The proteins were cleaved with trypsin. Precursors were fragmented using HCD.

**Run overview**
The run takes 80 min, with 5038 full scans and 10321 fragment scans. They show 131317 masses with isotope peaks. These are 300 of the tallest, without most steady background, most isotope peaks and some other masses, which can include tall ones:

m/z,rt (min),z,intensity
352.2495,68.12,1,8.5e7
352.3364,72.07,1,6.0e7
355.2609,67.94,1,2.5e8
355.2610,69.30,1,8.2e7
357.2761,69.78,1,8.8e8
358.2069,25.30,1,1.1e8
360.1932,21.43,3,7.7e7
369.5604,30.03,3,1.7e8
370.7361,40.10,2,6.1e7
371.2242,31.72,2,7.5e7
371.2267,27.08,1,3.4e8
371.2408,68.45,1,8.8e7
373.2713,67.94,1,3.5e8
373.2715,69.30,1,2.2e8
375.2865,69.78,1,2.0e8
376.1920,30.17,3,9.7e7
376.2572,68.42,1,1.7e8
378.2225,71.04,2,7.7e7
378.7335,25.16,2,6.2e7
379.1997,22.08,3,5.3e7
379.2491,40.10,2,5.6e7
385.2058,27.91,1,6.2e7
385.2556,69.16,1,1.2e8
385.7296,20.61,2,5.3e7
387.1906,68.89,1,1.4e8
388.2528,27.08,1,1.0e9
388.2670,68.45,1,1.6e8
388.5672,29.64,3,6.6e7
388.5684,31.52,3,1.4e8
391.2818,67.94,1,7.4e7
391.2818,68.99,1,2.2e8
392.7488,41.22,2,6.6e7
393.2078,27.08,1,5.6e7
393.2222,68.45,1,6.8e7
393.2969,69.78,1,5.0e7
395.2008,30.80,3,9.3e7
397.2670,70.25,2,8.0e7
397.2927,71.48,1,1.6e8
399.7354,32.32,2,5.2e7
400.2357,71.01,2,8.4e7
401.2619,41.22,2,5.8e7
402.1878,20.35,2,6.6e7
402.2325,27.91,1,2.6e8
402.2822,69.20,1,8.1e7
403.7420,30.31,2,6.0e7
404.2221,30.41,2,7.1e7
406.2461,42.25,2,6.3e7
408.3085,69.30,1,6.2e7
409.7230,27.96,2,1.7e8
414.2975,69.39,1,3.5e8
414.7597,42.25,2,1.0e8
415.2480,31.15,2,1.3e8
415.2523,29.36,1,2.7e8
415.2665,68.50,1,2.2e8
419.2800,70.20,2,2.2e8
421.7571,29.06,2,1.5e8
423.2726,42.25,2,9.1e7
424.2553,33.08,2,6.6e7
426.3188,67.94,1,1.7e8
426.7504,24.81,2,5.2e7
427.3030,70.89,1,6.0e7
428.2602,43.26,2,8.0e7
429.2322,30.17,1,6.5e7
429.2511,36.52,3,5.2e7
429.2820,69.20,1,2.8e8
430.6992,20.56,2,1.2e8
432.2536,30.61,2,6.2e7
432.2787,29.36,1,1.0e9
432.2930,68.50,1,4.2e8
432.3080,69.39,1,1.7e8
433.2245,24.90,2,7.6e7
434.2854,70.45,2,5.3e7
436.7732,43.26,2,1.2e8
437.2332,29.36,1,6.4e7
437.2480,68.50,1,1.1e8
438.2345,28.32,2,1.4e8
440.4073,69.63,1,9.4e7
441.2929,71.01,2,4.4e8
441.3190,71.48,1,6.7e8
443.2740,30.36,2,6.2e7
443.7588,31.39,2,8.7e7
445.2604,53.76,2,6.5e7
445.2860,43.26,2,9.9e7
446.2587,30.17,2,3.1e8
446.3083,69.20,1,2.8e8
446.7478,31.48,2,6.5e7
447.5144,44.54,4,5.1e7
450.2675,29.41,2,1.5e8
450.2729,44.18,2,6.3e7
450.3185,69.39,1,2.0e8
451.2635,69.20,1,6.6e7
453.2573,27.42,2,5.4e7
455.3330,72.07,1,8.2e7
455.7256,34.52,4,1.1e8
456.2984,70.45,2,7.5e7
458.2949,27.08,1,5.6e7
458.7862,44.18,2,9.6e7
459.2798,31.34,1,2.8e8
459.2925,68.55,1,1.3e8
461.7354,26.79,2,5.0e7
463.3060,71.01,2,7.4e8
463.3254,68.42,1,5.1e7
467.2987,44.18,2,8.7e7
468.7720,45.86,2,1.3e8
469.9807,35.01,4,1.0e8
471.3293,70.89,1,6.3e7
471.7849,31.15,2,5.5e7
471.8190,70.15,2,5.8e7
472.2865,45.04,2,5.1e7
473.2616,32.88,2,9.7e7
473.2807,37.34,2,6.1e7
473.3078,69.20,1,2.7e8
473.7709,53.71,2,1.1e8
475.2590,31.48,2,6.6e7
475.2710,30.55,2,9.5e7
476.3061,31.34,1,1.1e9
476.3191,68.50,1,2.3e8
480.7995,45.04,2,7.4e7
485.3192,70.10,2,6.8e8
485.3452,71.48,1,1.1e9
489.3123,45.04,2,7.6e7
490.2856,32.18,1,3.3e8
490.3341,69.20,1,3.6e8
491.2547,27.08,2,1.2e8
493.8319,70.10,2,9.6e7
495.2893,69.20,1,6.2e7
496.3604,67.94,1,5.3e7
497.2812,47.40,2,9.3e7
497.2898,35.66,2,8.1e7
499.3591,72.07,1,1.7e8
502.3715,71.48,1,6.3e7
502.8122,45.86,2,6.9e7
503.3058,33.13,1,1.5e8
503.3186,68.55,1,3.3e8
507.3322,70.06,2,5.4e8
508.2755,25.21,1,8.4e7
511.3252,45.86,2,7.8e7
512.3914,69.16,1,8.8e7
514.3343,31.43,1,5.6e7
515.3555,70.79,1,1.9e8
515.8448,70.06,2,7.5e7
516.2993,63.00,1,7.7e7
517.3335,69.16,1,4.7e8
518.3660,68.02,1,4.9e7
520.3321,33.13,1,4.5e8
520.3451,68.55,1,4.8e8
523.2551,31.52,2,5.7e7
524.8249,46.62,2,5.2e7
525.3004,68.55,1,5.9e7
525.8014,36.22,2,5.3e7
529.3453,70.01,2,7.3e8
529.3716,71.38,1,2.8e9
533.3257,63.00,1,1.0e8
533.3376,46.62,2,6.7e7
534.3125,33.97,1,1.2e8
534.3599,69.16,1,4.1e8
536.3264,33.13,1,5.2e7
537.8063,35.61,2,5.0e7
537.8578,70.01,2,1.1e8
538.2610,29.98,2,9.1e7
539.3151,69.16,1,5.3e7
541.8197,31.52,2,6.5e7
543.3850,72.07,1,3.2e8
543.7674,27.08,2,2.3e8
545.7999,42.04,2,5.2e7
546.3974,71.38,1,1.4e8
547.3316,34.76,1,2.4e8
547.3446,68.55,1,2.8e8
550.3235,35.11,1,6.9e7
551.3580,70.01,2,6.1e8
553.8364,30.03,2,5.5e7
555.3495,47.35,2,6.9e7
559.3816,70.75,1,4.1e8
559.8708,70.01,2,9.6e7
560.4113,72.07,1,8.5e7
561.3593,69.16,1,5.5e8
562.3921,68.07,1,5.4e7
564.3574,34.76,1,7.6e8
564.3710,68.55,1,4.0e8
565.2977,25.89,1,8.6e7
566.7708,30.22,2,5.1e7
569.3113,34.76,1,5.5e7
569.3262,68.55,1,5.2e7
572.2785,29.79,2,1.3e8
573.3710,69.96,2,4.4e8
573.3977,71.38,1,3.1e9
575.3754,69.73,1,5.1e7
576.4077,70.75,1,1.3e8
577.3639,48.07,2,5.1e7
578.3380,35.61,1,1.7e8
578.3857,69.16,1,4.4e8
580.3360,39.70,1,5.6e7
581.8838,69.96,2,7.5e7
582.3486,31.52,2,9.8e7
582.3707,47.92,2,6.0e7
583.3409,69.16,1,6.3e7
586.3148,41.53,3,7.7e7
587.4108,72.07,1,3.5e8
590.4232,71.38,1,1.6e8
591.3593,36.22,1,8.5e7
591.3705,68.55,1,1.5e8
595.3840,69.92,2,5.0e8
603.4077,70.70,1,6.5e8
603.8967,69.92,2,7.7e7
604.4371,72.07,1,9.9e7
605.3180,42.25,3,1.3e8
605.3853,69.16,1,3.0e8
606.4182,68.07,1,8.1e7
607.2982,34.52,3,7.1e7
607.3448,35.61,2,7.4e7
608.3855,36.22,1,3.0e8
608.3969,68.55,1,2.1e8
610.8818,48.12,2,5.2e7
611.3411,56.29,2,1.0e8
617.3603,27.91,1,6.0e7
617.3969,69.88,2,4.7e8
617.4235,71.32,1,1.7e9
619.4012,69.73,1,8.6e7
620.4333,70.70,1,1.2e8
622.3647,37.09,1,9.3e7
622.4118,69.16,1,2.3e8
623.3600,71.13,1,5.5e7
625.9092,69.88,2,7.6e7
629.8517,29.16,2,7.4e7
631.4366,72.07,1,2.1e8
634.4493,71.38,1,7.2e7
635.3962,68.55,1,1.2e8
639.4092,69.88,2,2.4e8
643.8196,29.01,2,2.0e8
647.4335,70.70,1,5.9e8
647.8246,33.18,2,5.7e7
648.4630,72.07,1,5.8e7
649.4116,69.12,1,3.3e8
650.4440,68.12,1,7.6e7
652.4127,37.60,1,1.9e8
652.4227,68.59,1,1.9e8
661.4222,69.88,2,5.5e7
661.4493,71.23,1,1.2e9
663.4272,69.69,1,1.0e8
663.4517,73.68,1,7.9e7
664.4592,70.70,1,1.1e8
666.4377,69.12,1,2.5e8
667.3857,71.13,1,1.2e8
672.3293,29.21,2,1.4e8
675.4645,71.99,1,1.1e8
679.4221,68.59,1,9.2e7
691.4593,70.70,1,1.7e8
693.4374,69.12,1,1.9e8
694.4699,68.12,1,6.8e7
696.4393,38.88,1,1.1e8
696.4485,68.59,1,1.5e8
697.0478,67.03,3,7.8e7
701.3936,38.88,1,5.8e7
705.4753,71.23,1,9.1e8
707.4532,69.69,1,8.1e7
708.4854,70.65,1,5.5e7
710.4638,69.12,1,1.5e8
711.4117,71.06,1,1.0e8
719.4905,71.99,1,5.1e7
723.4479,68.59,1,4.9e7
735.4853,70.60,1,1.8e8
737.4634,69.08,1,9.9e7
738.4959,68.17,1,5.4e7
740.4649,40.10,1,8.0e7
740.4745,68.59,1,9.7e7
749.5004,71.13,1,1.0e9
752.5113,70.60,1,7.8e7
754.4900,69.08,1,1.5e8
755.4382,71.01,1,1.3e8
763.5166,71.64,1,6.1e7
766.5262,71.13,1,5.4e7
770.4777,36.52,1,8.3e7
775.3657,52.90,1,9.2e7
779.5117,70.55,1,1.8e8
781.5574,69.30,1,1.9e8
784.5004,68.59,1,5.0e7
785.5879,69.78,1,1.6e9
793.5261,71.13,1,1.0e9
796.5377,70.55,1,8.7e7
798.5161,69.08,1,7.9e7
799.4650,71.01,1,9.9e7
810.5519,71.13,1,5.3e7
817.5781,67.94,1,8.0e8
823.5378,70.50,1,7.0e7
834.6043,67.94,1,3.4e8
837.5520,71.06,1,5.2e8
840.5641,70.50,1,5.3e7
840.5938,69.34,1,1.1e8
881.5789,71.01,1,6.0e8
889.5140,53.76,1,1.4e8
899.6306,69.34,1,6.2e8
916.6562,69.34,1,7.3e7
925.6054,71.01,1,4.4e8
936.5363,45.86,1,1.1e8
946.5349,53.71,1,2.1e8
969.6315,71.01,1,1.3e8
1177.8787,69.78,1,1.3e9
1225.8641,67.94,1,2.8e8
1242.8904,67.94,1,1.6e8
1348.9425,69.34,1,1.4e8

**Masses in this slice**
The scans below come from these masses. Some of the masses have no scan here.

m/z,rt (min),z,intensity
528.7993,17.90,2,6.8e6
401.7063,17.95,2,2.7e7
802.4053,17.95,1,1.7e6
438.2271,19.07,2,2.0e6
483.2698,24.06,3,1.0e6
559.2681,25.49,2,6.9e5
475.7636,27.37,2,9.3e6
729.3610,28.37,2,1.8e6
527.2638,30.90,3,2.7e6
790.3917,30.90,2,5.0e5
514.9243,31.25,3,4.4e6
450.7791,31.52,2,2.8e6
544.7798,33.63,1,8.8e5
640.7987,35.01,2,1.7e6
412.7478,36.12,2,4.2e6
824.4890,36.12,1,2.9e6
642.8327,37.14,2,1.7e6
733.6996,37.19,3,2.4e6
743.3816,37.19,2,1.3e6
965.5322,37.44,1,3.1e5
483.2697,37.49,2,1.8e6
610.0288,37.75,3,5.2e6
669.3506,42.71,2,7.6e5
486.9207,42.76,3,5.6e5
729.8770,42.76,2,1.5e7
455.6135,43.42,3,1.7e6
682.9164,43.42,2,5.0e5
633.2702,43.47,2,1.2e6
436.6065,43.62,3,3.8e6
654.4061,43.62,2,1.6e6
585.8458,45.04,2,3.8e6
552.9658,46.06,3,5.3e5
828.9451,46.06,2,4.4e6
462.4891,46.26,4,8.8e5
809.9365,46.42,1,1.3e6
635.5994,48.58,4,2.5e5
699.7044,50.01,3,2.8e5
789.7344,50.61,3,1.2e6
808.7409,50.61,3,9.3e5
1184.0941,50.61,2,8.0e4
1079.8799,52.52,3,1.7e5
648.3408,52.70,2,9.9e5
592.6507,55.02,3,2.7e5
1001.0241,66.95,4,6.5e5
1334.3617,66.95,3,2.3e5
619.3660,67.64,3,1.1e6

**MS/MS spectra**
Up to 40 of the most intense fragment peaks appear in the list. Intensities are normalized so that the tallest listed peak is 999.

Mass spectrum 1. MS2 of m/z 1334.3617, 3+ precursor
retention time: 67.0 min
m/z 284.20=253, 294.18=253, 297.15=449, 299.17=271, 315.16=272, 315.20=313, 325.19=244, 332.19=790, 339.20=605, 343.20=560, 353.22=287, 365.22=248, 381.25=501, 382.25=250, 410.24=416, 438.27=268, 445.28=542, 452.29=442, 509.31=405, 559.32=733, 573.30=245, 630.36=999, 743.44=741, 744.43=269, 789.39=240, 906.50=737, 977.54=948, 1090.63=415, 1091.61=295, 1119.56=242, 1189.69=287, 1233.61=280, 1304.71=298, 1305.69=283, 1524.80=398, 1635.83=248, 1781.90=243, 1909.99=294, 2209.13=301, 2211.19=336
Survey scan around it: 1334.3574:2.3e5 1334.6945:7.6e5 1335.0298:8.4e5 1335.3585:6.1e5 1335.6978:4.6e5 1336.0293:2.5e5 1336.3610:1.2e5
Labelled peaks:
332.19 y_3
445.28 y_4
559.32 y_5
630.36 y_6
743.44 y_7
906.50 y_8
977.54 y_9
1090.63 y_10
1189.69 y_11
1304.71 y_12
1524.80 y_14
1781.90 y_16
1909.99 y_17
2209.13 y_19
343.20 b_4
1119.56 b_12
315.16 y_3-NH3
1635.83 y_15-NH3
325.19 b_4-H2O
438.27 b_5-H2O
509.31 b_6-H2O
315.20 a_4
284.20 int VLA
299.17 int LAN
Plausible peptides:
#1 GSVVLAYSGGLDTSC(+57.02)ILVWLKEQGYDVIAYLANIGQK (0.90)

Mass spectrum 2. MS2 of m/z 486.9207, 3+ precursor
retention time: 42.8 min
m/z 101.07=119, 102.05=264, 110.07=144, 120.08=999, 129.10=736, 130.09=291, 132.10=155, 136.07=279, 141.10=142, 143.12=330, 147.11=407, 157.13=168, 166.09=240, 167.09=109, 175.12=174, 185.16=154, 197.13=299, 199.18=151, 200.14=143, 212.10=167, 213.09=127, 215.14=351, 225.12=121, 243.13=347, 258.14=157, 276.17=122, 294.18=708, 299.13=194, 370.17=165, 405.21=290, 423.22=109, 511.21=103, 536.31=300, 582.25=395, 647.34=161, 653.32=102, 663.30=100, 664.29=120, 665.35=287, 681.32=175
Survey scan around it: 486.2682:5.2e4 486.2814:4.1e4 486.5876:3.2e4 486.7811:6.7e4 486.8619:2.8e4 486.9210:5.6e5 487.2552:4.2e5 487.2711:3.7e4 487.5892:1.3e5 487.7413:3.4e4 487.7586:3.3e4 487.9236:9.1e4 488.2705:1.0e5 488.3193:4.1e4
Labelled peaks:
147.11 y_1
294.18 y_2
423.22 y_3
536.31 y_4
665.35 y_5
370.17 b_4
582.25 b_6
681.32 b_7
129.10 y_1-H2O
130.09 y_1-NH3
276.17 y_2-H2O
405.21 y_3-H2O
647.34 y_5-H2O
663.30 b_7-H2O
664.29 b_7-NH3
141.10 a_2
653.32 a_7
212.10 int PN
213.09 int PD
215.14 int LE-CO
225.12 int LE-H2O
243.13 int LE
299.13 int PNS
511.21 int PNSPD
102.05 imm. E
120.08 imm. F
Plausible peptides:
#1 APNSPDVLEIEFK (0.99)

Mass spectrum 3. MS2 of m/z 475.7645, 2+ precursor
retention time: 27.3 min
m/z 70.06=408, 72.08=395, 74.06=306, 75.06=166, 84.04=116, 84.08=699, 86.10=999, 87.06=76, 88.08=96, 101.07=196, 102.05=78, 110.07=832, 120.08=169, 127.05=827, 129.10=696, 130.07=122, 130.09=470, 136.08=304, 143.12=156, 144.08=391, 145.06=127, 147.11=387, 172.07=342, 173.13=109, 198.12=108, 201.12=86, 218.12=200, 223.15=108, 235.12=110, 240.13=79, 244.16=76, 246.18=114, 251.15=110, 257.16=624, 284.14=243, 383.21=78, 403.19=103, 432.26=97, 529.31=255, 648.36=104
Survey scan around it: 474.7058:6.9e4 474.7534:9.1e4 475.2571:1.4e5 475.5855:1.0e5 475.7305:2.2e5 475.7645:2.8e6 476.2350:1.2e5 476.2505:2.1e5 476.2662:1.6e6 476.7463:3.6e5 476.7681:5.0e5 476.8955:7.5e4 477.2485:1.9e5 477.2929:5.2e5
Labelled peaks:
147.11 y_1
246.18 y_2
432.26 y_3
529.31 y_4
172.07 b_1
129.10 y_1-H2O
130.09 y_1-NH3
144.08 a_1
257.16 a_2
223.15 int IH-CO
235.12 int HP
251.15 int IH
284.14 int PW
383.21 int PWV
70.06 imm. P
72.08 imm. V
84.08 imm. K-NH3
86.10 imm. L/I
87.06 imm. N
110.07 imm. H
Plausible peptides:
#1 (+57.02)-NIHPWVK (0.85)

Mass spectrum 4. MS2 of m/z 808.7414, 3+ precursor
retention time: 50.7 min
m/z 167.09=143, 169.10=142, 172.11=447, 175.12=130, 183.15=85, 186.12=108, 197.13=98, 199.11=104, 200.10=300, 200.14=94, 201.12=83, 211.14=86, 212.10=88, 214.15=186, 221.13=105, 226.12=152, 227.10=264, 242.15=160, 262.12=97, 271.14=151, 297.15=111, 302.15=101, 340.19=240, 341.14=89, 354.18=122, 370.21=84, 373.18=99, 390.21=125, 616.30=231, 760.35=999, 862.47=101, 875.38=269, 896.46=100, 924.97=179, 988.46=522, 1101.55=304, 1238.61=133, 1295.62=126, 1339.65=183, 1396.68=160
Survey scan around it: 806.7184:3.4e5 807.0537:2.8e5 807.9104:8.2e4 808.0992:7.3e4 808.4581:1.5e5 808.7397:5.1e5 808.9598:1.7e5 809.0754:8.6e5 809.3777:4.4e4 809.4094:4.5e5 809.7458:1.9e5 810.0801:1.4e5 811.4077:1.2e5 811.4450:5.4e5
Labelled peaks: none
Plausible peptides: unidentified

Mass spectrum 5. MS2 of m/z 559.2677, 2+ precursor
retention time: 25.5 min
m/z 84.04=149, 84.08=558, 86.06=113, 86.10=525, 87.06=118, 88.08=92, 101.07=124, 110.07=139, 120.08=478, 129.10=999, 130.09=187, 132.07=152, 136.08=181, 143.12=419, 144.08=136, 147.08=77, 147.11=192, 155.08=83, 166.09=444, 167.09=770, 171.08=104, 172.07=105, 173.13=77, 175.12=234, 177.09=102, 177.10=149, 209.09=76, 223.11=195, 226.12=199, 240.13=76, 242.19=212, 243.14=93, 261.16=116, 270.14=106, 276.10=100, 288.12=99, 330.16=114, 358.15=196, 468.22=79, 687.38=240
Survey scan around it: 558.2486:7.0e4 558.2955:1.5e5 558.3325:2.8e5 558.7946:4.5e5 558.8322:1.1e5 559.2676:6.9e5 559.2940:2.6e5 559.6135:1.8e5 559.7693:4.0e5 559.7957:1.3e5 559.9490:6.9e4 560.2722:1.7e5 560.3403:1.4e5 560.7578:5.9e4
Labelled peaks:
166.09 y_1
223.11 y_2
468.22 b_5
171.08 b_2-H2O
110.07 imm. H
120.08 imm. F
Plausible peptides:
#1 TSHAAPAATSGF (0.65)

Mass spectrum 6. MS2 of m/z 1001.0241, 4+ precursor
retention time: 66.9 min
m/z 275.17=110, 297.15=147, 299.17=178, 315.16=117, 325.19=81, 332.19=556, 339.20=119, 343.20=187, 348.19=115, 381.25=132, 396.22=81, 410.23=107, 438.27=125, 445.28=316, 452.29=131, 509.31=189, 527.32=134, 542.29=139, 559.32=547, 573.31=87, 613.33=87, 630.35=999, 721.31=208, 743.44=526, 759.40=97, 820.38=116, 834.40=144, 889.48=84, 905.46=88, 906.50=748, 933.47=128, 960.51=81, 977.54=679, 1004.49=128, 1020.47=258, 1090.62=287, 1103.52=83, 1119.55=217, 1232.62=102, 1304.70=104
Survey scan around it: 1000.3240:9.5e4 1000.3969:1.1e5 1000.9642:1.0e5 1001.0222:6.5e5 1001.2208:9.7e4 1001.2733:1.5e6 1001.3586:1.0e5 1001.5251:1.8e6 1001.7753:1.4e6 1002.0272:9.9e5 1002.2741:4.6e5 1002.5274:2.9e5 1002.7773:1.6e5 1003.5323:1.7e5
The same neutral mass as scan 1, in a different charge state and at about the same time. Recurring here: that scan's y_3, y_4, y_5, y_6, y_7, y_8, y_9 and y_10.
Labelled peaks:
275.17 y_2
332.19 y_3
445.28 y_4
559.32 y_5
630.35 y_6
743.44 y_7
906.50 y_8
977.54 y_9
1090.62 y_10
343.20 b_4
527.32 b_6
315.16 y_3-NH3
542.29 y_5-NH3
613.33 y_6-NH3
889.48 y_8-NH3
960.51 y_9-NH3
325.19 b_4-H2O
438.27 b_5-H2O
509.31 b_6-H2O
759.40 b_8-H2O
299.17 int LAN
348.19 int LAY
Plausible peptides:
#1 GSVVLAYSGGLDTSC(+57.02)ILVWLKEQGYDVIAYLANIGQK (0.90)

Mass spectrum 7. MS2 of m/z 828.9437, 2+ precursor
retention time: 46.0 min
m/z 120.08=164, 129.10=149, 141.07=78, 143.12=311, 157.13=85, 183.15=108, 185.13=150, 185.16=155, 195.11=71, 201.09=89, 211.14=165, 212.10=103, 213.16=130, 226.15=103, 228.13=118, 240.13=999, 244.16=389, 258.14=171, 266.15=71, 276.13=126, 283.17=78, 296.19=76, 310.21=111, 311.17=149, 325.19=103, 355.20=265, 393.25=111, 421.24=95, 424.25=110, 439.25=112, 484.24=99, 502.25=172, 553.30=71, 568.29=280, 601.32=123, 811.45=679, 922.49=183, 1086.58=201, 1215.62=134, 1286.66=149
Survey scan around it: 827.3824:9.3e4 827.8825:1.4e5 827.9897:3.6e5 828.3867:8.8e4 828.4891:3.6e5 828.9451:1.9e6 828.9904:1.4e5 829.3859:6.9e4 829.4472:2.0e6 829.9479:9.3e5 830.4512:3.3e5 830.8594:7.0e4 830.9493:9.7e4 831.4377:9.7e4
Labelled peaks:
244.16 y_2
502.25 y_4
601.32 y_5
811.45 y_7
1086.58 y_9
1215.62 y_10
1286.66 y_11
258.14 b_3
129.10 y_1-H2O
226.15 y_2-H2O
355.20 y_3-H2O
484.24 y_4-H2O
922.49 y_8-NH3
141.07 b_2-H2O
240.13 b_3-H2O
424.25 b_5-H2O
553.30 b_6-H2O
157.13 int LA-CO
183.15 int PL-CO
185.13 int LA
185.16 int VL-CO
201.09 int AE
211.14 int PL
213.16 int VL
276.13 int FQ
310.21 int PLV
439.25 int PLVE
568.29 int PLVEE
120.08 imm. F
Plausible peptides:
#1 GTVLAEFQPLVEEPK (0.99)

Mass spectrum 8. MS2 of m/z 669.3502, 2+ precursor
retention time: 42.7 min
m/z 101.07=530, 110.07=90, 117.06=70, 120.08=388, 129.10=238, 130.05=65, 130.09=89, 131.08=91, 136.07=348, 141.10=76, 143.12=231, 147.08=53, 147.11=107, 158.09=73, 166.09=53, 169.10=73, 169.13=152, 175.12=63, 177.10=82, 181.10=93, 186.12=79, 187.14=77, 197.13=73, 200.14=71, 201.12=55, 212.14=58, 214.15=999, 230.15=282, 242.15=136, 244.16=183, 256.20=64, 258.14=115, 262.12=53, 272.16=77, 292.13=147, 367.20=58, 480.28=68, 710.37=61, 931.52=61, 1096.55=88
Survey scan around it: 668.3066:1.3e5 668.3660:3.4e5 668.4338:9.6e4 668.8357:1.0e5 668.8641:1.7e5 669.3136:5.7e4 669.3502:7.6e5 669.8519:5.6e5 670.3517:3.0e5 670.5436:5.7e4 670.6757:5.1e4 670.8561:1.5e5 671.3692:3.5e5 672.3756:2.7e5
Labelled peaks:
147.11 y_1
367.20 y_3
480.28 y_4
710.37 y_6
1096.55 y_10
242.15 b_2
129.10 y_1-H2O
130.09 y_1-NH3
101.07 a_1
214.15 a_2
201.12 int LS
136.07 imm. Y
Plausible peptides:
#1 (+57.02)-ALSDALTELGYK (0.35)

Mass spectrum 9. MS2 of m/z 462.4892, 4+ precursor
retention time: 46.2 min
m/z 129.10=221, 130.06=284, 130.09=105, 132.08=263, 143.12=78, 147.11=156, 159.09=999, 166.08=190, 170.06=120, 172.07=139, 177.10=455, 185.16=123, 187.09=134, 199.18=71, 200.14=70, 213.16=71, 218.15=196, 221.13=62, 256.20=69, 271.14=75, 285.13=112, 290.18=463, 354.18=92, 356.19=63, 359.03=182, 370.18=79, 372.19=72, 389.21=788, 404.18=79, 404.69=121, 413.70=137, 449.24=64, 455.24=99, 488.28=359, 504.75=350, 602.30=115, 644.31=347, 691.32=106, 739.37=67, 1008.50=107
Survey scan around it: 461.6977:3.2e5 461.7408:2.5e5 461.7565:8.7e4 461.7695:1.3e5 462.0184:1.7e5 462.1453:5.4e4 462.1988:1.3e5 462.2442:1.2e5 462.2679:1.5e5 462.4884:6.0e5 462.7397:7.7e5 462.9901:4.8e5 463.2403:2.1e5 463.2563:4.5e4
Labelled peaks:
147.11 y_1
218.15 y_2
389.21 y_4
488.28 y_5
455.24 b_3
602.30 b_4
370.18 b_5++
413.70 b_6++
129.10 y_1-H2O
130.09 y_1-NH3
200.14 y_2-H2O
372.19 y_4-NH3
404.69 b_6-H2O++
1008.50 b_8-H2O
504.75 b_8-H2O++
177.10 a_1
290.18 a_2
172.07 int GN
271.14 int VGN
285.13 int HF
159.09 imm. W
Plausible peptides:
#1 (+57.02)-FLHFHSVTFWVGNAK (0.65)
#2 FLH(+57.02)FHSVTFWVGNAK (0.05)

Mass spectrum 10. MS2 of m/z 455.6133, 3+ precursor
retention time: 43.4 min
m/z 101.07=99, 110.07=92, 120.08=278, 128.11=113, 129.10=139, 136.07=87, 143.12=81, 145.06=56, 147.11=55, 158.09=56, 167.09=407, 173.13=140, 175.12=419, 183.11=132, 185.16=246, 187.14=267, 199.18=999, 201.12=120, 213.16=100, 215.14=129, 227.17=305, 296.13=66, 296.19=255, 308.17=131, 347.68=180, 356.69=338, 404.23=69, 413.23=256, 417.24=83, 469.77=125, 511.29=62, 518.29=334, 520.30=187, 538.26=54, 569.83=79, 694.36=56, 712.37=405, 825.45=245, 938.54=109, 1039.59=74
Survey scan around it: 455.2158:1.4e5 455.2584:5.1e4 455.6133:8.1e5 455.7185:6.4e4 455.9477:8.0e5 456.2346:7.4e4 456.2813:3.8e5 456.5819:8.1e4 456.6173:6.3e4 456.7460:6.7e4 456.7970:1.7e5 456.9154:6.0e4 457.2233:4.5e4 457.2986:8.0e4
Labelled peaks:
175.12 y_1
417.24 y_3
518.29 y_4
712.37 y_5
356.69 y_5++
825.45 y_6
413.23 y_6++
938.54 y_7
469.77 y_7++
1039.59 y_8
520.30 y_8++
569.83 y_9++
227.17 b_2
158.09 y_1-NH3
694.36 y_5-H2O
347.68 y_5-H2O++
404.23 y_6-H2O++
511.29 y_8-H2O++
199.18 a_2
173.13 int VT-CO
183.11 int VT-H2O
185.16 int LV-CO
187.14 int TL-CO
201.12 int VT
213.16 int LV
215.14 int TL
296.13 int H(+57.02)T
308.17 int LH(+57.02)
538.26 int H(+57.02)TLE
110.07 imm. H
Plausible peptides:
#1 ILVTLLH(+57.02)TLER (0.90)

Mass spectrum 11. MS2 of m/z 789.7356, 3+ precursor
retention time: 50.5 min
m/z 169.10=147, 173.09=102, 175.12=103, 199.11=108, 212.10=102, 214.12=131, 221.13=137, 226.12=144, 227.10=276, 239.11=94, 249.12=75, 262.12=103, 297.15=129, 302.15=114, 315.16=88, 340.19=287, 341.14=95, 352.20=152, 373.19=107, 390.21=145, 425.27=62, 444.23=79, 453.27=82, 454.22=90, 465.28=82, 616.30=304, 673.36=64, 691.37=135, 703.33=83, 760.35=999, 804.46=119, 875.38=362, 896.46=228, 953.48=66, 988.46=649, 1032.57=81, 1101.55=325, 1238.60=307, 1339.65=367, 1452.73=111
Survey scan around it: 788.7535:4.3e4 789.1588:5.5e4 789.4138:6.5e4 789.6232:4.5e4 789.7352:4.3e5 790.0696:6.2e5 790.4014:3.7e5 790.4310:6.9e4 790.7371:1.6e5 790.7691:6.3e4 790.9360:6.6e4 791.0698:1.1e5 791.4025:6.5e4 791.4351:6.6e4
Labelled peaks:
175.12 y_1
390.21 y_3
616.30 y_5
703.33 y_6
760.35 y_7
875.38 y_8
988.46 y_9
1101.55 y_10
1238.60 y_11
1339.65 y_12
1452.73 y_13
896.46 y_16++
953.48 y_17++
214.12 b_3
315.16 b_4
297.15 b_4-H2O
444.23 b_5-H2O
173.09 int AT
199.11 int PE-CO
212.10 int NP
221.13 int TF-CO
227.10 int PE
239.11 int TH
249.12 int TF
262.12 int FN
340.19 int PEL
341.14 int NPE
352.20 int ITH
453.27 int PELI
465.28 int LITH
691.37 int PELITH
Plausible peptides:
#1 AAATFNPELITHILDGSPENTR (0.99)

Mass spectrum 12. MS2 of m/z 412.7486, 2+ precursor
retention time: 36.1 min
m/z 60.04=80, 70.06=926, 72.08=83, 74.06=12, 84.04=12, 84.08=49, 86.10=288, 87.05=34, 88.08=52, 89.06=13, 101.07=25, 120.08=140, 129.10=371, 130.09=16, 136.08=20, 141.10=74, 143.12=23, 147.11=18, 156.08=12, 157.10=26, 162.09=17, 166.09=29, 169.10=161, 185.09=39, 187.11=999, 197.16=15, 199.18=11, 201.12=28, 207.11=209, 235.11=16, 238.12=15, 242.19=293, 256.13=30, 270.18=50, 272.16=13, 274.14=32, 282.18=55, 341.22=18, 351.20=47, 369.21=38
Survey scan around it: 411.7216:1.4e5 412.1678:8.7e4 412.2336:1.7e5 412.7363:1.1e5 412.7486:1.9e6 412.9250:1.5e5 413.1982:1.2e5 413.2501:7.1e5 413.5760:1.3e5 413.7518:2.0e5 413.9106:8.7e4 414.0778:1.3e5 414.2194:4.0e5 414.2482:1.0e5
Labelled peaks:
187.11 y_2
274.14 y_3
157.10 b_1
270.18 b_2
169.10 y_2-H2O
256.13 y_3-H2O
369.21 y_4-H2O
129.10 a_1
242.19 a_2
185.09 int SP
201.12 int LS
272.16 int ALS
282.18 int LPA
60.04 imm. S
70.06 imm. P
72.08 imm. V
86.10 imm. L/I
Plausible peptides:
#1 (+57.02)-VLPALSPA (0.85)

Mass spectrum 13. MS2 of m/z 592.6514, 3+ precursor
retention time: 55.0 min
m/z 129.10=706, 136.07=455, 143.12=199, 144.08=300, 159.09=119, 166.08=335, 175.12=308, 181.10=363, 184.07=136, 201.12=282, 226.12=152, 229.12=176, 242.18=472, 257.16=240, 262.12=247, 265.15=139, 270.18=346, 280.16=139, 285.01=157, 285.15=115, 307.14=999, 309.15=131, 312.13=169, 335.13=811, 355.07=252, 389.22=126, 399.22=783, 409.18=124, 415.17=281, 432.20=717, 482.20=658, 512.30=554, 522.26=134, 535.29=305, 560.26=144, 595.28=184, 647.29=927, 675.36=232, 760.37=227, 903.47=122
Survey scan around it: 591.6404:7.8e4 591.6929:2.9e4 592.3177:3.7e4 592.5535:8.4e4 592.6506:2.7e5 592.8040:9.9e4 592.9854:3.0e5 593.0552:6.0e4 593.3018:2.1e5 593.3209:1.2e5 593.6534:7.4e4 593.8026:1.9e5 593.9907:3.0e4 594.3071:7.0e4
Labelled peaks:
175.12 y_1
432.20 y_3
560.26 y_4
647.29 y_5
760.37 y_6
270.18 b_2
399.22 b_3
512.30 b_4
675.36 b_5
903.47 b_7
415.17 y_3-NH3
129.10 a_1
242.18 a_2
201.12 int LS
226.12 int QP
229.12 int LD
136.07 imm. Y
Plausible peptides:
#1 (+57.02)-VLELYLDLLSQPC(+57.02)R (0.75)

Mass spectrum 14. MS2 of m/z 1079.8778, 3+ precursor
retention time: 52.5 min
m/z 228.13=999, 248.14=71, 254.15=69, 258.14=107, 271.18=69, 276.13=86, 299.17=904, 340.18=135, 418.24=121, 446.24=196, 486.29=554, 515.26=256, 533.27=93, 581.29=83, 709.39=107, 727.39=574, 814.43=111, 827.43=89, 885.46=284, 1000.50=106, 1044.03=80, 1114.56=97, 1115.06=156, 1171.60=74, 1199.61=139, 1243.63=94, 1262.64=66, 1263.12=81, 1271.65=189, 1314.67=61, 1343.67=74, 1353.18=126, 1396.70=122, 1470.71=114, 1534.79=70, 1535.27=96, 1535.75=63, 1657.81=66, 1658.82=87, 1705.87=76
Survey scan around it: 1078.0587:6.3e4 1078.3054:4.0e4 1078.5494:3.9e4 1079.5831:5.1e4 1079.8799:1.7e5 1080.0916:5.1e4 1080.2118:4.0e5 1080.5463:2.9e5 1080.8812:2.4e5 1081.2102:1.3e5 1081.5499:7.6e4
Labelled peaks:
486.29 y_4
727.39 y_7
814.43 y_8
885.46 y_9
1000.50 y_10
1314.67 y_13
1114.56 y_21++
1199.61 y_23++
1271.65 y_25++
1353.18 y_26++
1396.70 y_27++
228.13 b_2
299.17 b_3
446.24 b_4
533.27 b_5
258.14 y_2-H2O
709.39 y_7-H2O
1262.64 y_25-H2O++
1263.12 y_25-NH3++
515.26 b_5-H2O
271.18 a_3
418.24 a_4
340.18 int PLE
581.29 int PGSPLE
1115.06 y_21++ M+1
Plausible peptides:
#1 (+57.02)-IGAFSYGSGLAASFFSFRVSKDASPGSPLEK (0.40)

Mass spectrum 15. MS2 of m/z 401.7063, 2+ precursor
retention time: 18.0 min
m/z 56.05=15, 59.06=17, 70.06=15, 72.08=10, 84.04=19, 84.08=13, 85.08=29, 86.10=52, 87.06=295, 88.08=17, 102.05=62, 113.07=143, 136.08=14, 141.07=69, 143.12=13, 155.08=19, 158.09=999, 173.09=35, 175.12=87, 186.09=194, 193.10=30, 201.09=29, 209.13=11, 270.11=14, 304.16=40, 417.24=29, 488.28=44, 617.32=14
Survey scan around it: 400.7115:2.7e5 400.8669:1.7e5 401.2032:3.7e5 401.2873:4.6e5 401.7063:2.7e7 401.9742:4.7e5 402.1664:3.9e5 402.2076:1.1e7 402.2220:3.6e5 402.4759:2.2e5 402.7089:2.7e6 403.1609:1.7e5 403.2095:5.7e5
Labelled peaks:
175.12 y_1
304.16 y_2
417.24 y_3
488.28 y_4
617.32 y_5
186.09 b_2
158.09 a_2
173.09 int EA-CO
201.09 int EA
84.04 imm. E-H2O
86.10 imm. L/I
87.06 imm. N
102.05 imm. E
Plausible peptides:
#1 ANEALER (0.99)

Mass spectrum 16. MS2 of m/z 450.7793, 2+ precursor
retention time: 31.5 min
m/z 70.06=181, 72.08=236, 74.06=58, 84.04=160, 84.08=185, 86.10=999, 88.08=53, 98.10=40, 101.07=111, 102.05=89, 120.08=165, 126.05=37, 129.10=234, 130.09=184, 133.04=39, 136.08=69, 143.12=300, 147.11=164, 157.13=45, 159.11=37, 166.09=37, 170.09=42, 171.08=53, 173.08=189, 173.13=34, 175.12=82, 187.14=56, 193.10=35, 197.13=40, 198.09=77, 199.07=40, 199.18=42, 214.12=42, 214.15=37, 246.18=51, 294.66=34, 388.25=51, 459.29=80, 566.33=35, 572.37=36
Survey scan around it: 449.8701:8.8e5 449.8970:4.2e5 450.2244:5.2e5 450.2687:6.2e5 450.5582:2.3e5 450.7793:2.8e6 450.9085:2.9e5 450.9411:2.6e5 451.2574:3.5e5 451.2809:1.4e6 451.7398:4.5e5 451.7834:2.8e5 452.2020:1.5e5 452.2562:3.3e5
Labelled peaks:
147.11 y_1
246.18 y_2
388.25 y_4
459.29 y_5
572.37 y_6
129.10 y_1-H2O
130.09 y_1-NH3
198.09 b_2-H2O
199.07 b_2-NH3
566.33 b_6-H2O
101.07 a_1
214.12 int AAA
72.08 imm. V
84.04 imm. Q-NH3
84.08 imm. K-NH3
86.10 imm. L/I
Plausible peptides:
#1 QSILAAAVK (0.99)

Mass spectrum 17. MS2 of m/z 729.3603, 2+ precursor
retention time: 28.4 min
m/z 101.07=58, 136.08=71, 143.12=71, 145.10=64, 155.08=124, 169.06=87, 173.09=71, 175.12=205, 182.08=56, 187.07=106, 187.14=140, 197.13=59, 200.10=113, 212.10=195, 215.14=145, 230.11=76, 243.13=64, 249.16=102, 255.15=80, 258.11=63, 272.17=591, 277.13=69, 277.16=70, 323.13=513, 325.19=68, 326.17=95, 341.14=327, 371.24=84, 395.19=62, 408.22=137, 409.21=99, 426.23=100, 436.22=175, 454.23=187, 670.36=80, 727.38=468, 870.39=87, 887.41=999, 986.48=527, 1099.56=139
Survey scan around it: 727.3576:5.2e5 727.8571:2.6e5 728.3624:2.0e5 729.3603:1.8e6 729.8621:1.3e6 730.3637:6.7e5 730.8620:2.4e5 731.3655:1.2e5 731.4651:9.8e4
Labelled peaks:
175.12 y_1
272.17 y_2
371.24 y_3
670.36 y_6
727.38 y_7
887.41 y_8
986.48 y_9
1099.56 y_10
187.07 b_2
258.11 b_3
255.15 y_2-NH3
870.39 y_8-NH3
169.06 b_2-H2O
341.14 b_4-H2O
454.23 b_5-H2O
230.11 a_3
145.10 int AT-CO
155.08 int AT-H2O
173.09 int AT
187.14 int TL-CO
197.13 int VP
215.14 int TL
325.19 int QVP
101.07 imm. Q
Plausible peptides:
#1 EGATLVC(+57.02)GGNQVPR (0.99)

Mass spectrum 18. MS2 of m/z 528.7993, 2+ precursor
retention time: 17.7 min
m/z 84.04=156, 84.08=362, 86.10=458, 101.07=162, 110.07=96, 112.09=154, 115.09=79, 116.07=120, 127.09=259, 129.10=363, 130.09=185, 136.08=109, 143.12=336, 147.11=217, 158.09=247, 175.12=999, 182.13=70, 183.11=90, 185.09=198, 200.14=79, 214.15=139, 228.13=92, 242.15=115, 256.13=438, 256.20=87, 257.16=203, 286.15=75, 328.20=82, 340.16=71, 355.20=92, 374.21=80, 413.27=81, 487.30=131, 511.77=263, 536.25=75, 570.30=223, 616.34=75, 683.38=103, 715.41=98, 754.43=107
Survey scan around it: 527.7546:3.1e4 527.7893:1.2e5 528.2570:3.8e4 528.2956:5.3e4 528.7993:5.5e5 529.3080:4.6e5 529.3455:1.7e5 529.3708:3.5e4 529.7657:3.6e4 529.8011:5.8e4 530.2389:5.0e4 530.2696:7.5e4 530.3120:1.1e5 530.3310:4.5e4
Labelled peaks:
175.12 y_1
374.21 y_3
487.30 y_4
616.34 y_5
715.41 y_6
570.30 b_4
683.38 b_5
754.43 b_6
158.09 y_1-NH3
286.15 y_2-NH3
84.04 imm. E-H2O
86.10 imm. L/I
101.07 imm. Q
112.09 imm. R-NH3
Plausible peptides:
#1 (+57.02)-RQVEIAQR (0.60)

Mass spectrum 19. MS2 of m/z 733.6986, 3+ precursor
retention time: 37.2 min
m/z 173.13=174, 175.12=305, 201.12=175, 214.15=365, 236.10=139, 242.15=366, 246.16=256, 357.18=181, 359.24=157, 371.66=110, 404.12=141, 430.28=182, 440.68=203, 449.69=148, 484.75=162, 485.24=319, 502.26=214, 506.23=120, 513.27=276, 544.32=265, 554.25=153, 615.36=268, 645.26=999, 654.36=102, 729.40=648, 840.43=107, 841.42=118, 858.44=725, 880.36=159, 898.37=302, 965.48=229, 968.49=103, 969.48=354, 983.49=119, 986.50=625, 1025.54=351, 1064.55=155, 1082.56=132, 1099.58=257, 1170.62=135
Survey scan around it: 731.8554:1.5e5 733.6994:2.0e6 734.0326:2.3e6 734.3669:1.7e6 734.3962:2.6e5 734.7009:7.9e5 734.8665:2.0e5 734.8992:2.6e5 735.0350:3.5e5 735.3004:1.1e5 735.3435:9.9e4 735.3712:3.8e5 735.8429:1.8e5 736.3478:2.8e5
Labelled peaks:
175.12 y_1
246.16 y_2
359.24 y_3
430.28 y_4
544.32 y_5
615.36 y_6
729.40 y_7
858.44 y_8
986.50 y_9
1099.58 y_10
1170.62 y_11
242.15 b_2
357.18 b_3
485.24 b_4
645.26 b_5
840.43 y_8-H2O
841.42 y_8-NH3
968.49 y_9-H2O
969.48 y_9-NH3
484.75 y_9-H2O++
1082.56 y_10-NH3
898.37 b_8-H2O
214.15 a_2
173.13 int SL-CO
201.12 int SL
404.12 int DQC(+57.02)
Plausible peptides:
#1 (+57.02)-IADQC(+57.02)PSSLAIQENANALAR (0.75)

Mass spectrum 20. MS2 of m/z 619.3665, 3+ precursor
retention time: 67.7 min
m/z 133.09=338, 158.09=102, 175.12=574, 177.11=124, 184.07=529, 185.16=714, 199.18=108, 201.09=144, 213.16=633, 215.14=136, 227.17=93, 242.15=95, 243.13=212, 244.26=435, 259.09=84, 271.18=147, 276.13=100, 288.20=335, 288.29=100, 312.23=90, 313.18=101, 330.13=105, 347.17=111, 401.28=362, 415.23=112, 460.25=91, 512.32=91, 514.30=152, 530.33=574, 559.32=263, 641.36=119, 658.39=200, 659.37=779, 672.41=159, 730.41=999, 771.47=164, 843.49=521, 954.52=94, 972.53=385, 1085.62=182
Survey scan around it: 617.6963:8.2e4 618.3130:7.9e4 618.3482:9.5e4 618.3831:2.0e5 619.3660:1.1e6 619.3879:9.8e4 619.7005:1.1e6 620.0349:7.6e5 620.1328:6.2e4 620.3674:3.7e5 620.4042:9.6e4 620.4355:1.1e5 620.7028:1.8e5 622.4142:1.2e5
Labelled peaks:
175.12 y_1
288.20 y_2
401.28 y_3
659.37 y_5
730.41 y_6
843.49 y_7
972.53 y_8
1085.62 y_9
213.16 b_2
312.23 b_3
530.33 b_5
658.39 b_7
771.47 b_8
158.09 y_1-NH3
271.18 y_2-NH3
641.36 y_5-H2O
954.52 y_8-H2O
512.32 b_5-H2O
185.16 a_2
199.18 int LL-CO
201.09 int AE
215.14 int LE-CO
227.17 int LL
242.15 int GAL
243.13 int LE
259.09 int EE
276.13 int FAG
313.18 int AGAL
330.13 int AEE
347.17 int FAGA
Plausible peptides:
#1 VLVFAGALLELAEELLR (0.99)

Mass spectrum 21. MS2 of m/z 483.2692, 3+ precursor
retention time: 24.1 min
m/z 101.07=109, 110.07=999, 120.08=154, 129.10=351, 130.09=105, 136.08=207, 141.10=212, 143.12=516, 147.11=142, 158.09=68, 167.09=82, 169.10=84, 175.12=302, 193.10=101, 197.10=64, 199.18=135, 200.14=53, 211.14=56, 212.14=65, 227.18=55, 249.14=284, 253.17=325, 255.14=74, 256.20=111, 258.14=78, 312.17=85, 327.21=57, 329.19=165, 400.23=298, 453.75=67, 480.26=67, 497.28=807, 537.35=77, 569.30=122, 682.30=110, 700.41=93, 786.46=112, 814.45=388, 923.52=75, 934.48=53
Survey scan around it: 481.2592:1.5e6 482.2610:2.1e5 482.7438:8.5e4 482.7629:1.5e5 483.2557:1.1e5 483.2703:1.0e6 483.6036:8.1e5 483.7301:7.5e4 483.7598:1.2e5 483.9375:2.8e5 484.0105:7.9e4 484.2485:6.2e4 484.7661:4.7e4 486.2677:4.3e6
Labelled peaks:
175.12 y_1
329.19 y_3
400.23 y_4
497.28 y_5
249.14 y_5++
327.21 b_2
537.35 b_4
700.41 b_5
814.45 b_6
158.09 y_1-NH3
255.14 y_2-NH3
312.17 y_3-NH3
480.26 y_5-NH3
934.48 b_7-NH3
143.12 a_1
786.46 a_6
141.10 int PA-CO
169.10 int PA
211.14 int PL
110.07 imm. H
136.08 imm. Y
Plausible peptides:
#1 (+57.02)-LRPLYNHPAGPR (0.65)

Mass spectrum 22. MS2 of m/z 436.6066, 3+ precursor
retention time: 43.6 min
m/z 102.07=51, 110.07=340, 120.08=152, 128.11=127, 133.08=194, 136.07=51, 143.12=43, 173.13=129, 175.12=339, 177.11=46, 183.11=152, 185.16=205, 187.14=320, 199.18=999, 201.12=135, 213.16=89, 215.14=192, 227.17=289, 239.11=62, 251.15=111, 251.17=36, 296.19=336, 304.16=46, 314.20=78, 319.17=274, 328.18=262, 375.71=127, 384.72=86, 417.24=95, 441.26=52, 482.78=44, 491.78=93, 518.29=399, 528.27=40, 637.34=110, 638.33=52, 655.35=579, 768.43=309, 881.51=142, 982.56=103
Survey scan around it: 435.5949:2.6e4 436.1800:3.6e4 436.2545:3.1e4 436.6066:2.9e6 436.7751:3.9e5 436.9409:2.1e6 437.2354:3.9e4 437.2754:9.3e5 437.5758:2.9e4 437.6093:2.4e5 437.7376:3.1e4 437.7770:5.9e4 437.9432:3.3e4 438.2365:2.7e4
Against scan 10, this peptide measures about 57.02 Da lighter. The peaks in common include scan 10's b_2, y_1, y_3 and y_4. Shifted by that mass, divided by the ion's charge: scan 10's y_5 to 655.35, y_5++ to 328.18, y_6 to 768.43, y_6++ to 384.72, y_7 to 881.51.
Labelled peaks:
175.12 y_1
304.16 y_2
417.24 y_3
518.29 y_4
655.35 y_5
328.18 y_5++
768.43 y_6
384.72 y_6++
881.51 y_7
441.26 y_7++
982.56 y_8
491.78 y_8++
227.17 b_2
637.34 y_5-H2O
319.17 y_5-H2O++
375.71 y_6-H2O++
482.78 y_8-H2O++
199.18 a_2
173.13 int VT-CO
183.11 int VT-H2O
185.16 int LV-CO
187.14 int TL-CO
201.12 int VT
213.16 int LV
215.14 int TL
239.11 int HT
251.15 int LH
296.19 int LVT-H2O
314.20 int LVT
110.07 imm. H
Plausible peptides:
#1 ILVTLLHTLER (0.99)

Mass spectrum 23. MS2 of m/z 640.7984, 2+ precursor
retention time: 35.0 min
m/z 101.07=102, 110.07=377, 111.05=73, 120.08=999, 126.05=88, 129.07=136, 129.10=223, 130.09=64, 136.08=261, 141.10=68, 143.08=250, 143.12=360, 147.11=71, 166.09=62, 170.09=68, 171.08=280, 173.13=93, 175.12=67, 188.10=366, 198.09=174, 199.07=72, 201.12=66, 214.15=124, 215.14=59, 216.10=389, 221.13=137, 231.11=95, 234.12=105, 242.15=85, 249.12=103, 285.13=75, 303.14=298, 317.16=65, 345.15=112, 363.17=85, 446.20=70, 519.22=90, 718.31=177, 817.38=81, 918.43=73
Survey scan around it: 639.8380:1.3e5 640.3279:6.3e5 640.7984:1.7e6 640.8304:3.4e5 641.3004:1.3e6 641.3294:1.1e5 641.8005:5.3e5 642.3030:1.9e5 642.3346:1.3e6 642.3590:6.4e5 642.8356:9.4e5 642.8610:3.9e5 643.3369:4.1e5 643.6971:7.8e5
Labelled peaks:
166.09 y_1
303.14 y_2
519.22 y_4
718.31 y_6
817.38 y_7
918.43 y_8
216.10 b_2
363.17 b_3
285.13 y_2-H2O
198.09 b_2-H2O
199.07 b_2-NH3
345.15 b_3-H2O
446.20 b_4-H2O
188.10 a_2
173.13 int TV-CO
201.12 int TV
221.13 int TF-CO
231.11 int TF-H2O
249.12 int TF
101.07 imm. Q
110.07 imm. H
120.08 imm. F
Plausible peptides:
#1 NTFTVAQSEHF (0.99)

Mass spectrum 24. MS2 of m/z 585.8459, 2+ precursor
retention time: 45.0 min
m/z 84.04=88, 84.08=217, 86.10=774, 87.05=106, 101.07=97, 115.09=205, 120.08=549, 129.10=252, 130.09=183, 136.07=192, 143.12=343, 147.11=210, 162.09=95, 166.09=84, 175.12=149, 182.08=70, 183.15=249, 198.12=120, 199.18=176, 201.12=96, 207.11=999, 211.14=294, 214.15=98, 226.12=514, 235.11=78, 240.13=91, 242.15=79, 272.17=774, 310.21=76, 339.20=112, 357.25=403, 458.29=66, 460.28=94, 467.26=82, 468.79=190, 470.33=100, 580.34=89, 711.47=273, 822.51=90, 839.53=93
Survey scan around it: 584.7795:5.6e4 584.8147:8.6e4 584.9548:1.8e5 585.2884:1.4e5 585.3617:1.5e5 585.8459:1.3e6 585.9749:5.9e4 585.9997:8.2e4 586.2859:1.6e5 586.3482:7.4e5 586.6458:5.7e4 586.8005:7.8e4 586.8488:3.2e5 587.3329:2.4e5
Labelled peaks:
147.11 y_1
357.25 y_3
470.33 y_4
711.47 y_6
839.53 y_7
468.79 y_8++
235.11 b_2
129.10 y_1-H2O
130.09 y_1-NH3
822.51 y_7-NH3
460.28 y_8-NH3++
207.11 a_2
183.15 int LP-CO
198.12 int PQ-CO
211.14 int LP
214.15 int QI-CO
226.12 int PQ
242.15 int QI
339.20 int PQI
467.26 int PQIQ
580.34 int PQIQL
84.04 imm. Q-NH3
84.08 imm. K-NH3
86.10 imm. L/I
101.07 imm. Q
120.08 imm. F
Plausible peptides:
#1 SFPQIQLPLK (0.99)

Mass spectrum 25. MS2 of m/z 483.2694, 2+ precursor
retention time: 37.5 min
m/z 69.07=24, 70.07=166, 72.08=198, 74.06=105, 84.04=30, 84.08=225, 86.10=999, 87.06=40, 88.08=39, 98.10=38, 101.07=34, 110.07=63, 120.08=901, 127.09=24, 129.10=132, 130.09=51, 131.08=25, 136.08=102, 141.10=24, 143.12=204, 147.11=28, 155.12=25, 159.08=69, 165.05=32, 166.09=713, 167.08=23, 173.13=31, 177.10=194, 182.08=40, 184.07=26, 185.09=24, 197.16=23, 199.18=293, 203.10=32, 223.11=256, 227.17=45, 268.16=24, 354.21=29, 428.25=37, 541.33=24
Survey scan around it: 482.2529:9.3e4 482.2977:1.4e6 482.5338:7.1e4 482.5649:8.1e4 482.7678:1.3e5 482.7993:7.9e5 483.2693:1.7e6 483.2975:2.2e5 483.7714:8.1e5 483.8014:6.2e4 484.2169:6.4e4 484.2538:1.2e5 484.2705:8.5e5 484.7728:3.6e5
Labelled peaks:
166.09 y_1
223.11 y_2
428.25 b_4
541.33 b_5
131.08 int TG-CO
159.08 int TG
185.09 int TT-H2O
203.10 int TT
74.06 imm. T
84.08 imm. K-NH3
86.10 imm. L/I
120.08 imm. F
Plausible peptides:
#1 KLDALTTGF (0.95)

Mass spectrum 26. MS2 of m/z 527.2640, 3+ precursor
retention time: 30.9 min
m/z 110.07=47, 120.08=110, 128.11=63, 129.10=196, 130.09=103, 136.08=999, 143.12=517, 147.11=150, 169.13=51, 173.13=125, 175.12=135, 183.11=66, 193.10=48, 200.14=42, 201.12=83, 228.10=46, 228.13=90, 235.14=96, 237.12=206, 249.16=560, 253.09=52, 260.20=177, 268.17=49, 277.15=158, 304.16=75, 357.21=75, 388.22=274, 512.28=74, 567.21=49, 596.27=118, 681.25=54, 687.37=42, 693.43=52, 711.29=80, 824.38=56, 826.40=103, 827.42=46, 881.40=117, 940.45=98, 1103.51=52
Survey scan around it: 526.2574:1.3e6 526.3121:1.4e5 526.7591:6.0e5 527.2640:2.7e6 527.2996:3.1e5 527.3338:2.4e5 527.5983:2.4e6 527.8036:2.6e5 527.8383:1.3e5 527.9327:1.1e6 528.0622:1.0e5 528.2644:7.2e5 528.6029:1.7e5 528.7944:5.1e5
Labelled peaks:
147.11 y_1
260.20 y_2
512.28 y_4
826.40 y_7
940.45 y_8
1103.51 y_9
277.15 b_2
129.10 y_1-H2O
130.09 y_1-NH3
357.21 y_3-H2O
249.16 a_2
173.13 int VT-CO
183.11 int VT-H2O
201.12 int VT
253.09 int HD
110.07 imm. H
136.08 imm. Y
Plausible peptides:
#1 LYVTYNGQEHDIK (0.99)

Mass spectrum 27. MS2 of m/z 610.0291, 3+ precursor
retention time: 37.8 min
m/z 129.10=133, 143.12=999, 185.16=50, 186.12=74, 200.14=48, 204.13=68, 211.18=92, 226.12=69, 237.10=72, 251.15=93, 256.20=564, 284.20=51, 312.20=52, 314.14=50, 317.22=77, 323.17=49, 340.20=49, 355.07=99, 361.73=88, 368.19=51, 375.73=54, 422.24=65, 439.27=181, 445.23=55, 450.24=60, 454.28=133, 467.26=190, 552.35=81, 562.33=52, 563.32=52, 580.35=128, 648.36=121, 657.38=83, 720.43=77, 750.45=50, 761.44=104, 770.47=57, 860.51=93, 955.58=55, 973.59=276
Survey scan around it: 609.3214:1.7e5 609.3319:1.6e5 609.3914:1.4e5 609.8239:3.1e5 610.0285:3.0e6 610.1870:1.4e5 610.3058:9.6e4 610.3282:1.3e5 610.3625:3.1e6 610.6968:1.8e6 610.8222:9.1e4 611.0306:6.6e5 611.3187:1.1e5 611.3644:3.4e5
Labelled peaks:
562.33 b_10++
720.43 b_13++
186.12 y_3-H2O++
129.10 a_1
Plausible peptides:
#1 (+57.02)-VPADIRLTSIKSTTLR (0.25)
#2 M(+15.99)YLLPLPAAARVALRR picked at isotope +1 (0.10)

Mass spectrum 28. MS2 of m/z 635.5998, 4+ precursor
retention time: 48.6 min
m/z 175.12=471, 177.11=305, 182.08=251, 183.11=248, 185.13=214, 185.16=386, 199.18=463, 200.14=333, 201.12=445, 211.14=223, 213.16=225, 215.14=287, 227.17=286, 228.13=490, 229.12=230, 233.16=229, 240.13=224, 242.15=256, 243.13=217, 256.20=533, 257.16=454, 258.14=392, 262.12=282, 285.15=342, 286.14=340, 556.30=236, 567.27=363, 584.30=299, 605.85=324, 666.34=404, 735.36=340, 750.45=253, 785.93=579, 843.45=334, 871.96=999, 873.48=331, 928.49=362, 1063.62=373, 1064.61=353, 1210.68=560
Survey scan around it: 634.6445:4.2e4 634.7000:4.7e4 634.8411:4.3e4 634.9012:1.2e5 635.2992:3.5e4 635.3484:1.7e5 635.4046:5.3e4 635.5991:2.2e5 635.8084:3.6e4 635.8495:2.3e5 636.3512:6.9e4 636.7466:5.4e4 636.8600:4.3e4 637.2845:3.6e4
Labelled peaks:
750.45 y_6
1063.62 y_9
1210.68 y_10
605.85 y_10++
785.93 y_14++
843.45 y_15++
871.96 y_16++
928.49 y_17++
228.13 b_2
584.30 b_6
567.27 b_6-NH3
666.34 b_7-NH3
200.14 a_2
556.30 a_6
262.12 int GGF
286.14 int GEV
Plausible peptides:
#1 LNAGEVVIGDGGFVFALEKRGYVK picked at isotope +1 (0.90)

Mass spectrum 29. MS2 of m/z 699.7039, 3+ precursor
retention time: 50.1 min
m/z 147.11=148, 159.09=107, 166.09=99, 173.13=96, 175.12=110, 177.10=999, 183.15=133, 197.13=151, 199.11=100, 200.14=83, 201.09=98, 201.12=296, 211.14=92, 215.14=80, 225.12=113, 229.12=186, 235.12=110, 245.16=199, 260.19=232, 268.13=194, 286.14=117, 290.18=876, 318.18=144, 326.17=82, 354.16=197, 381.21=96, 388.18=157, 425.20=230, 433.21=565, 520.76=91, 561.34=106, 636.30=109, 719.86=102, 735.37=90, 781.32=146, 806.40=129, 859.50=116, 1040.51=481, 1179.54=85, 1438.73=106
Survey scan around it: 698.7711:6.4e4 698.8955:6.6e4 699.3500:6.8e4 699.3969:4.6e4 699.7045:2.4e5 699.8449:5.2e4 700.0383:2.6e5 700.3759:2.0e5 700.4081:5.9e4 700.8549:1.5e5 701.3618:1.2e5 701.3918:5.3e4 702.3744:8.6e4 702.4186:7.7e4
Labelled peaks:
147.11 y_1
260.19 y_2
268.13 y_4++
636.30 y_5
735.37 y_6
806.40 y_7
1040.51 y_9
520.76 y_9++
1438.73 y_13
719.86 y_13++
318.18 b_2
433.21 b_3
177.10 a_1
290.18 a_2
173.13 int SL-CO
183.15 int LP-CO
199.11 int PT
201.12 int SL
211.14 int LP
229.12 int ID
235.12 int PH
286.14 int PTS
Plausible peptides:
#1 (+57.02)-FIDLLPTSLPHAVTC(+57.02)DIK (0.70)

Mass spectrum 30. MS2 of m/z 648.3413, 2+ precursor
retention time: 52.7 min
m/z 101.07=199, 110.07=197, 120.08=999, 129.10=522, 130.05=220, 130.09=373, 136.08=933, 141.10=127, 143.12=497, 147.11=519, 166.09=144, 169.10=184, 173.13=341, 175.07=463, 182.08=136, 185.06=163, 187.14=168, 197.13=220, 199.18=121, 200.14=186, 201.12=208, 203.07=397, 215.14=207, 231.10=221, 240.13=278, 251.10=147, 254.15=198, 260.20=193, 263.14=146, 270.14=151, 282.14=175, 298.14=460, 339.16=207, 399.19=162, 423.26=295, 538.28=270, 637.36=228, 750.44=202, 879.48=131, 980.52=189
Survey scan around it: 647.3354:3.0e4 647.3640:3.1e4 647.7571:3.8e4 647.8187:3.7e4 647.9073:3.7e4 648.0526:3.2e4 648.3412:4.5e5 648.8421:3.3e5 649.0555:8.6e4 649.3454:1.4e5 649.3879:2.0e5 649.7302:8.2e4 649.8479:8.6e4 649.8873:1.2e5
Labelled peaks:
147.11 y_1
260.20 y_2
423.26 y_3
538.28 y_4
637.36 y_5
750.44 y_6
879.48 y_7
980.52 y_8
203.07 b_2
129.10 y_1-H2O
130.09 y_1-NH3
185.06 b_2-H2O
298.14 b_3-H2O
399.19 b_4-H2O
175.07 a_2
173.13 int SL-CO
187.14 int LT-CO
197.13 int LT-H2O
201.12 int SL
215.14 int LT
231.10 int TE
136.08 imm. Y
Plausible peptides:
#1 DSLTELVDYLK (0.99)

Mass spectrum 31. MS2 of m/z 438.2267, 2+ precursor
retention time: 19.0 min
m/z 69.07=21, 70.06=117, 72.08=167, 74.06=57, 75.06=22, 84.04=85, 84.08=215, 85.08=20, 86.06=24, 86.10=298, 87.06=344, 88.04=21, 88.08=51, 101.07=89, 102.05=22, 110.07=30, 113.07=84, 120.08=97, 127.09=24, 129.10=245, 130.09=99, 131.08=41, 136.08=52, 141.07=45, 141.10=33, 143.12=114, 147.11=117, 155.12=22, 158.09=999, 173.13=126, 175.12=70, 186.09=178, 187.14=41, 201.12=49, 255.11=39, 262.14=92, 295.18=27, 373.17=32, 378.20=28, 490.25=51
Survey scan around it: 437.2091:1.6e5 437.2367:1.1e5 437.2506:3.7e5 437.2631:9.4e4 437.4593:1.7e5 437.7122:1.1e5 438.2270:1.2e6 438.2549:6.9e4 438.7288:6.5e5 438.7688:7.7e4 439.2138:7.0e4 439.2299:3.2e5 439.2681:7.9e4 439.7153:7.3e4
Labelled peaks:
147.11 y_1
262.14 y_2
490.25 y_4
186.09 b_2
129.10 y_1-H2O
130.09 y_1-NH3
373.17 y_3-H2O
255.11 b_3-H2O
87.06 a_1
158.09 a_2
173.13 int SI-CO
201.12 int SI
72.08 imm. V
84.04 imm. E-H2O
84.08 imm. K-NH3
86.10 imm. L/I
88.04 imm. D
102.05 imm. E
Plausible peptides:
#1 (+57.02)-GASIVEDK (0.60)

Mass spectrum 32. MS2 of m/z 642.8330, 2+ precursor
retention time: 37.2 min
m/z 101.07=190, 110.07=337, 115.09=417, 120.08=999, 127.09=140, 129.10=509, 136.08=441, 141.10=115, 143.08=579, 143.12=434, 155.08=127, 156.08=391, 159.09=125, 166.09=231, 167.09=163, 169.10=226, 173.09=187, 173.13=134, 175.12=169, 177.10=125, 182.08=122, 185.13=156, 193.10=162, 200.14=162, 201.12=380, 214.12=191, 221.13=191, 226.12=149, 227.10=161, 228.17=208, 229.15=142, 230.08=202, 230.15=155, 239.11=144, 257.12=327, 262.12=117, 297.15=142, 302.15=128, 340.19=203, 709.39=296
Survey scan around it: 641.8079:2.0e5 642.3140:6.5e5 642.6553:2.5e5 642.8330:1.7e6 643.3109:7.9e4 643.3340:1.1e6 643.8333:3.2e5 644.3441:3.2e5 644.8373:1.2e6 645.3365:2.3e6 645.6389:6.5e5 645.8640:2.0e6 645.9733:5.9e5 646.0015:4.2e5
Relative to scan 11, this peptide measures about 1082.53 Da lighter. The peaks in common include scan 11's b_3. Shifted by that mass: scan 11's y_11 to 156.08 (y_1 here), y_12 to 257.12 (y_2 here).
Labelled peaks:
156.08 y_1
257.12 y_2
709.39 y_6
143.08 b_2
214.12 b_3
239.11 y_2-H2O
297.15 b_4-H2O
115.09 a_2
340.19 int PEL
110.07 imm. H
120.08 imm. F
Plausible peptides:
#1 AAATFNPELITH (0.75)

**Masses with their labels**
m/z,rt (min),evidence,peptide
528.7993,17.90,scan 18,(+57.02)-RQVEIAQR (uncertain)
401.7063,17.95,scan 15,ANEALER
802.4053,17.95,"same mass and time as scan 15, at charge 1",ANEALER
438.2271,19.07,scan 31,(+57.02)-GASIVEDK (uncertain)
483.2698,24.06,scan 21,(+57.02)-LRPLYNHPAGPR (uncertain)
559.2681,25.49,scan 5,TSHAAPAATSGF (uncertain)
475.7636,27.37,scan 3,(+57.02)-NIHPWVK
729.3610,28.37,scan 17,EGATLVC(+57.02)GGNQVPR
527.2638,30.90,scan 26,LYVTYNGQEHDIK
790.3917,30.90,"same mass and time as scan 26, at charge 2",LYVTYNGQEHDIK
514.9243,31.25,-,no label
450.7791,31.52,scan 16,QSILAAAVK
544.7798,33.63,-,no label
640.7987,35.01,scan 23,NTFTVAQSEHF
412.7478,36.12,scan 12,(+57.02)-VLPALSPA
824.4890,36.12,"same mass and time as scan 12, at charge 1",(+57.02)-VLPALSPA
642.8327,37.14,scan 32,AAATFNPELITH (uncertain)
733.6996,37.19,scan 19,(+57.02)-IADQC(+57.02)PSSLAIQENANALAR (uncertain)
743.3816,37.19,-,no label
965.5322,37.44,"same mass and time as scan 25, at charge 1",KLDALTTGF
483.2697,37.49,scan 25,KLDALTTGF
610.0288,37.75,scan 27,(+57.02)-VPADIRLTSIKSTTLR (only a guess)
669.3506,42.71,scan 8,(+57.02)-ALSDALTELGYK (only a guess)
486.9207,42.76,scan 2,APNSPDVLEIEFK
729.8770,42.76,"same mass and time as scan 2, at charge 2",APNSPDVLEIEFK
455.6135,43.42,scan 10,ILVTLLH(+57.02)TLER
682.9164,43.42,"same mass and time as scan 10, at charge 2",ILVTLLH(+57.02)TLER
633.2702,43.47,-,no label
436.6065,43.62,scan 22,ILVTLLHTLER
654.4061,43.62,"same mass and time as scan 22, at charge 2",ILVTLLHTLER
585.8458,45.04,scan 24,SFPQIQLPLK
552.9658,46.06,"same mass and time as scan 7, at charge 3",GTVLAEFQPLVEEPK
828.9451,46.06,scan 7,GTVLAEFQPLVEEPK
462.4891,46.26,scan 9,(+57.02)-FLHFHSVTFWVGNAK (uncertain)
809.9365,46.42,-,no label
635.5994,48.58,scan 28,LNAGEVVIGDGGFVFALEKRGYVK picked at isotope +1
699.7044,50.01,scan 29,(+57.02)-FIDLLPTSLPHAVTC(+57.02)DIK (uncertain)
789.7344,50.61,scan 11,AAATFNPELITHILDGSPENTR
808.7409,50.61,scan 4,no label
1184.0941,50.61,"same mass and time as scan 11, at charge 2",AAATFNPELITHILDGSPENTR
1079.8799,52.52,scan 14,(+57.02)-IGAFSYGSGLAASFFSFRVSKDASPGSPLEK (only a guess)
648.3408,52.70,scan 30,DSLTELVDYLK
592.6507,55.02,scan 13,(+57.02)-VLELYLDLLSQPC(+57.02)R (uncertain)
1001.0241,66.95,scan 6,GSVVLAYSGGLDTSC(+57.02)ILVWLKEQGYDVIAYLANIGQK
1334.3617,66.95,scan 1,GSVVLAYSGGLDTSC(+57.02)ILVWLKEQGYDVIAYLANIGQK
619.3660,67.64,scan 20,VLVFAGALLELAEELLR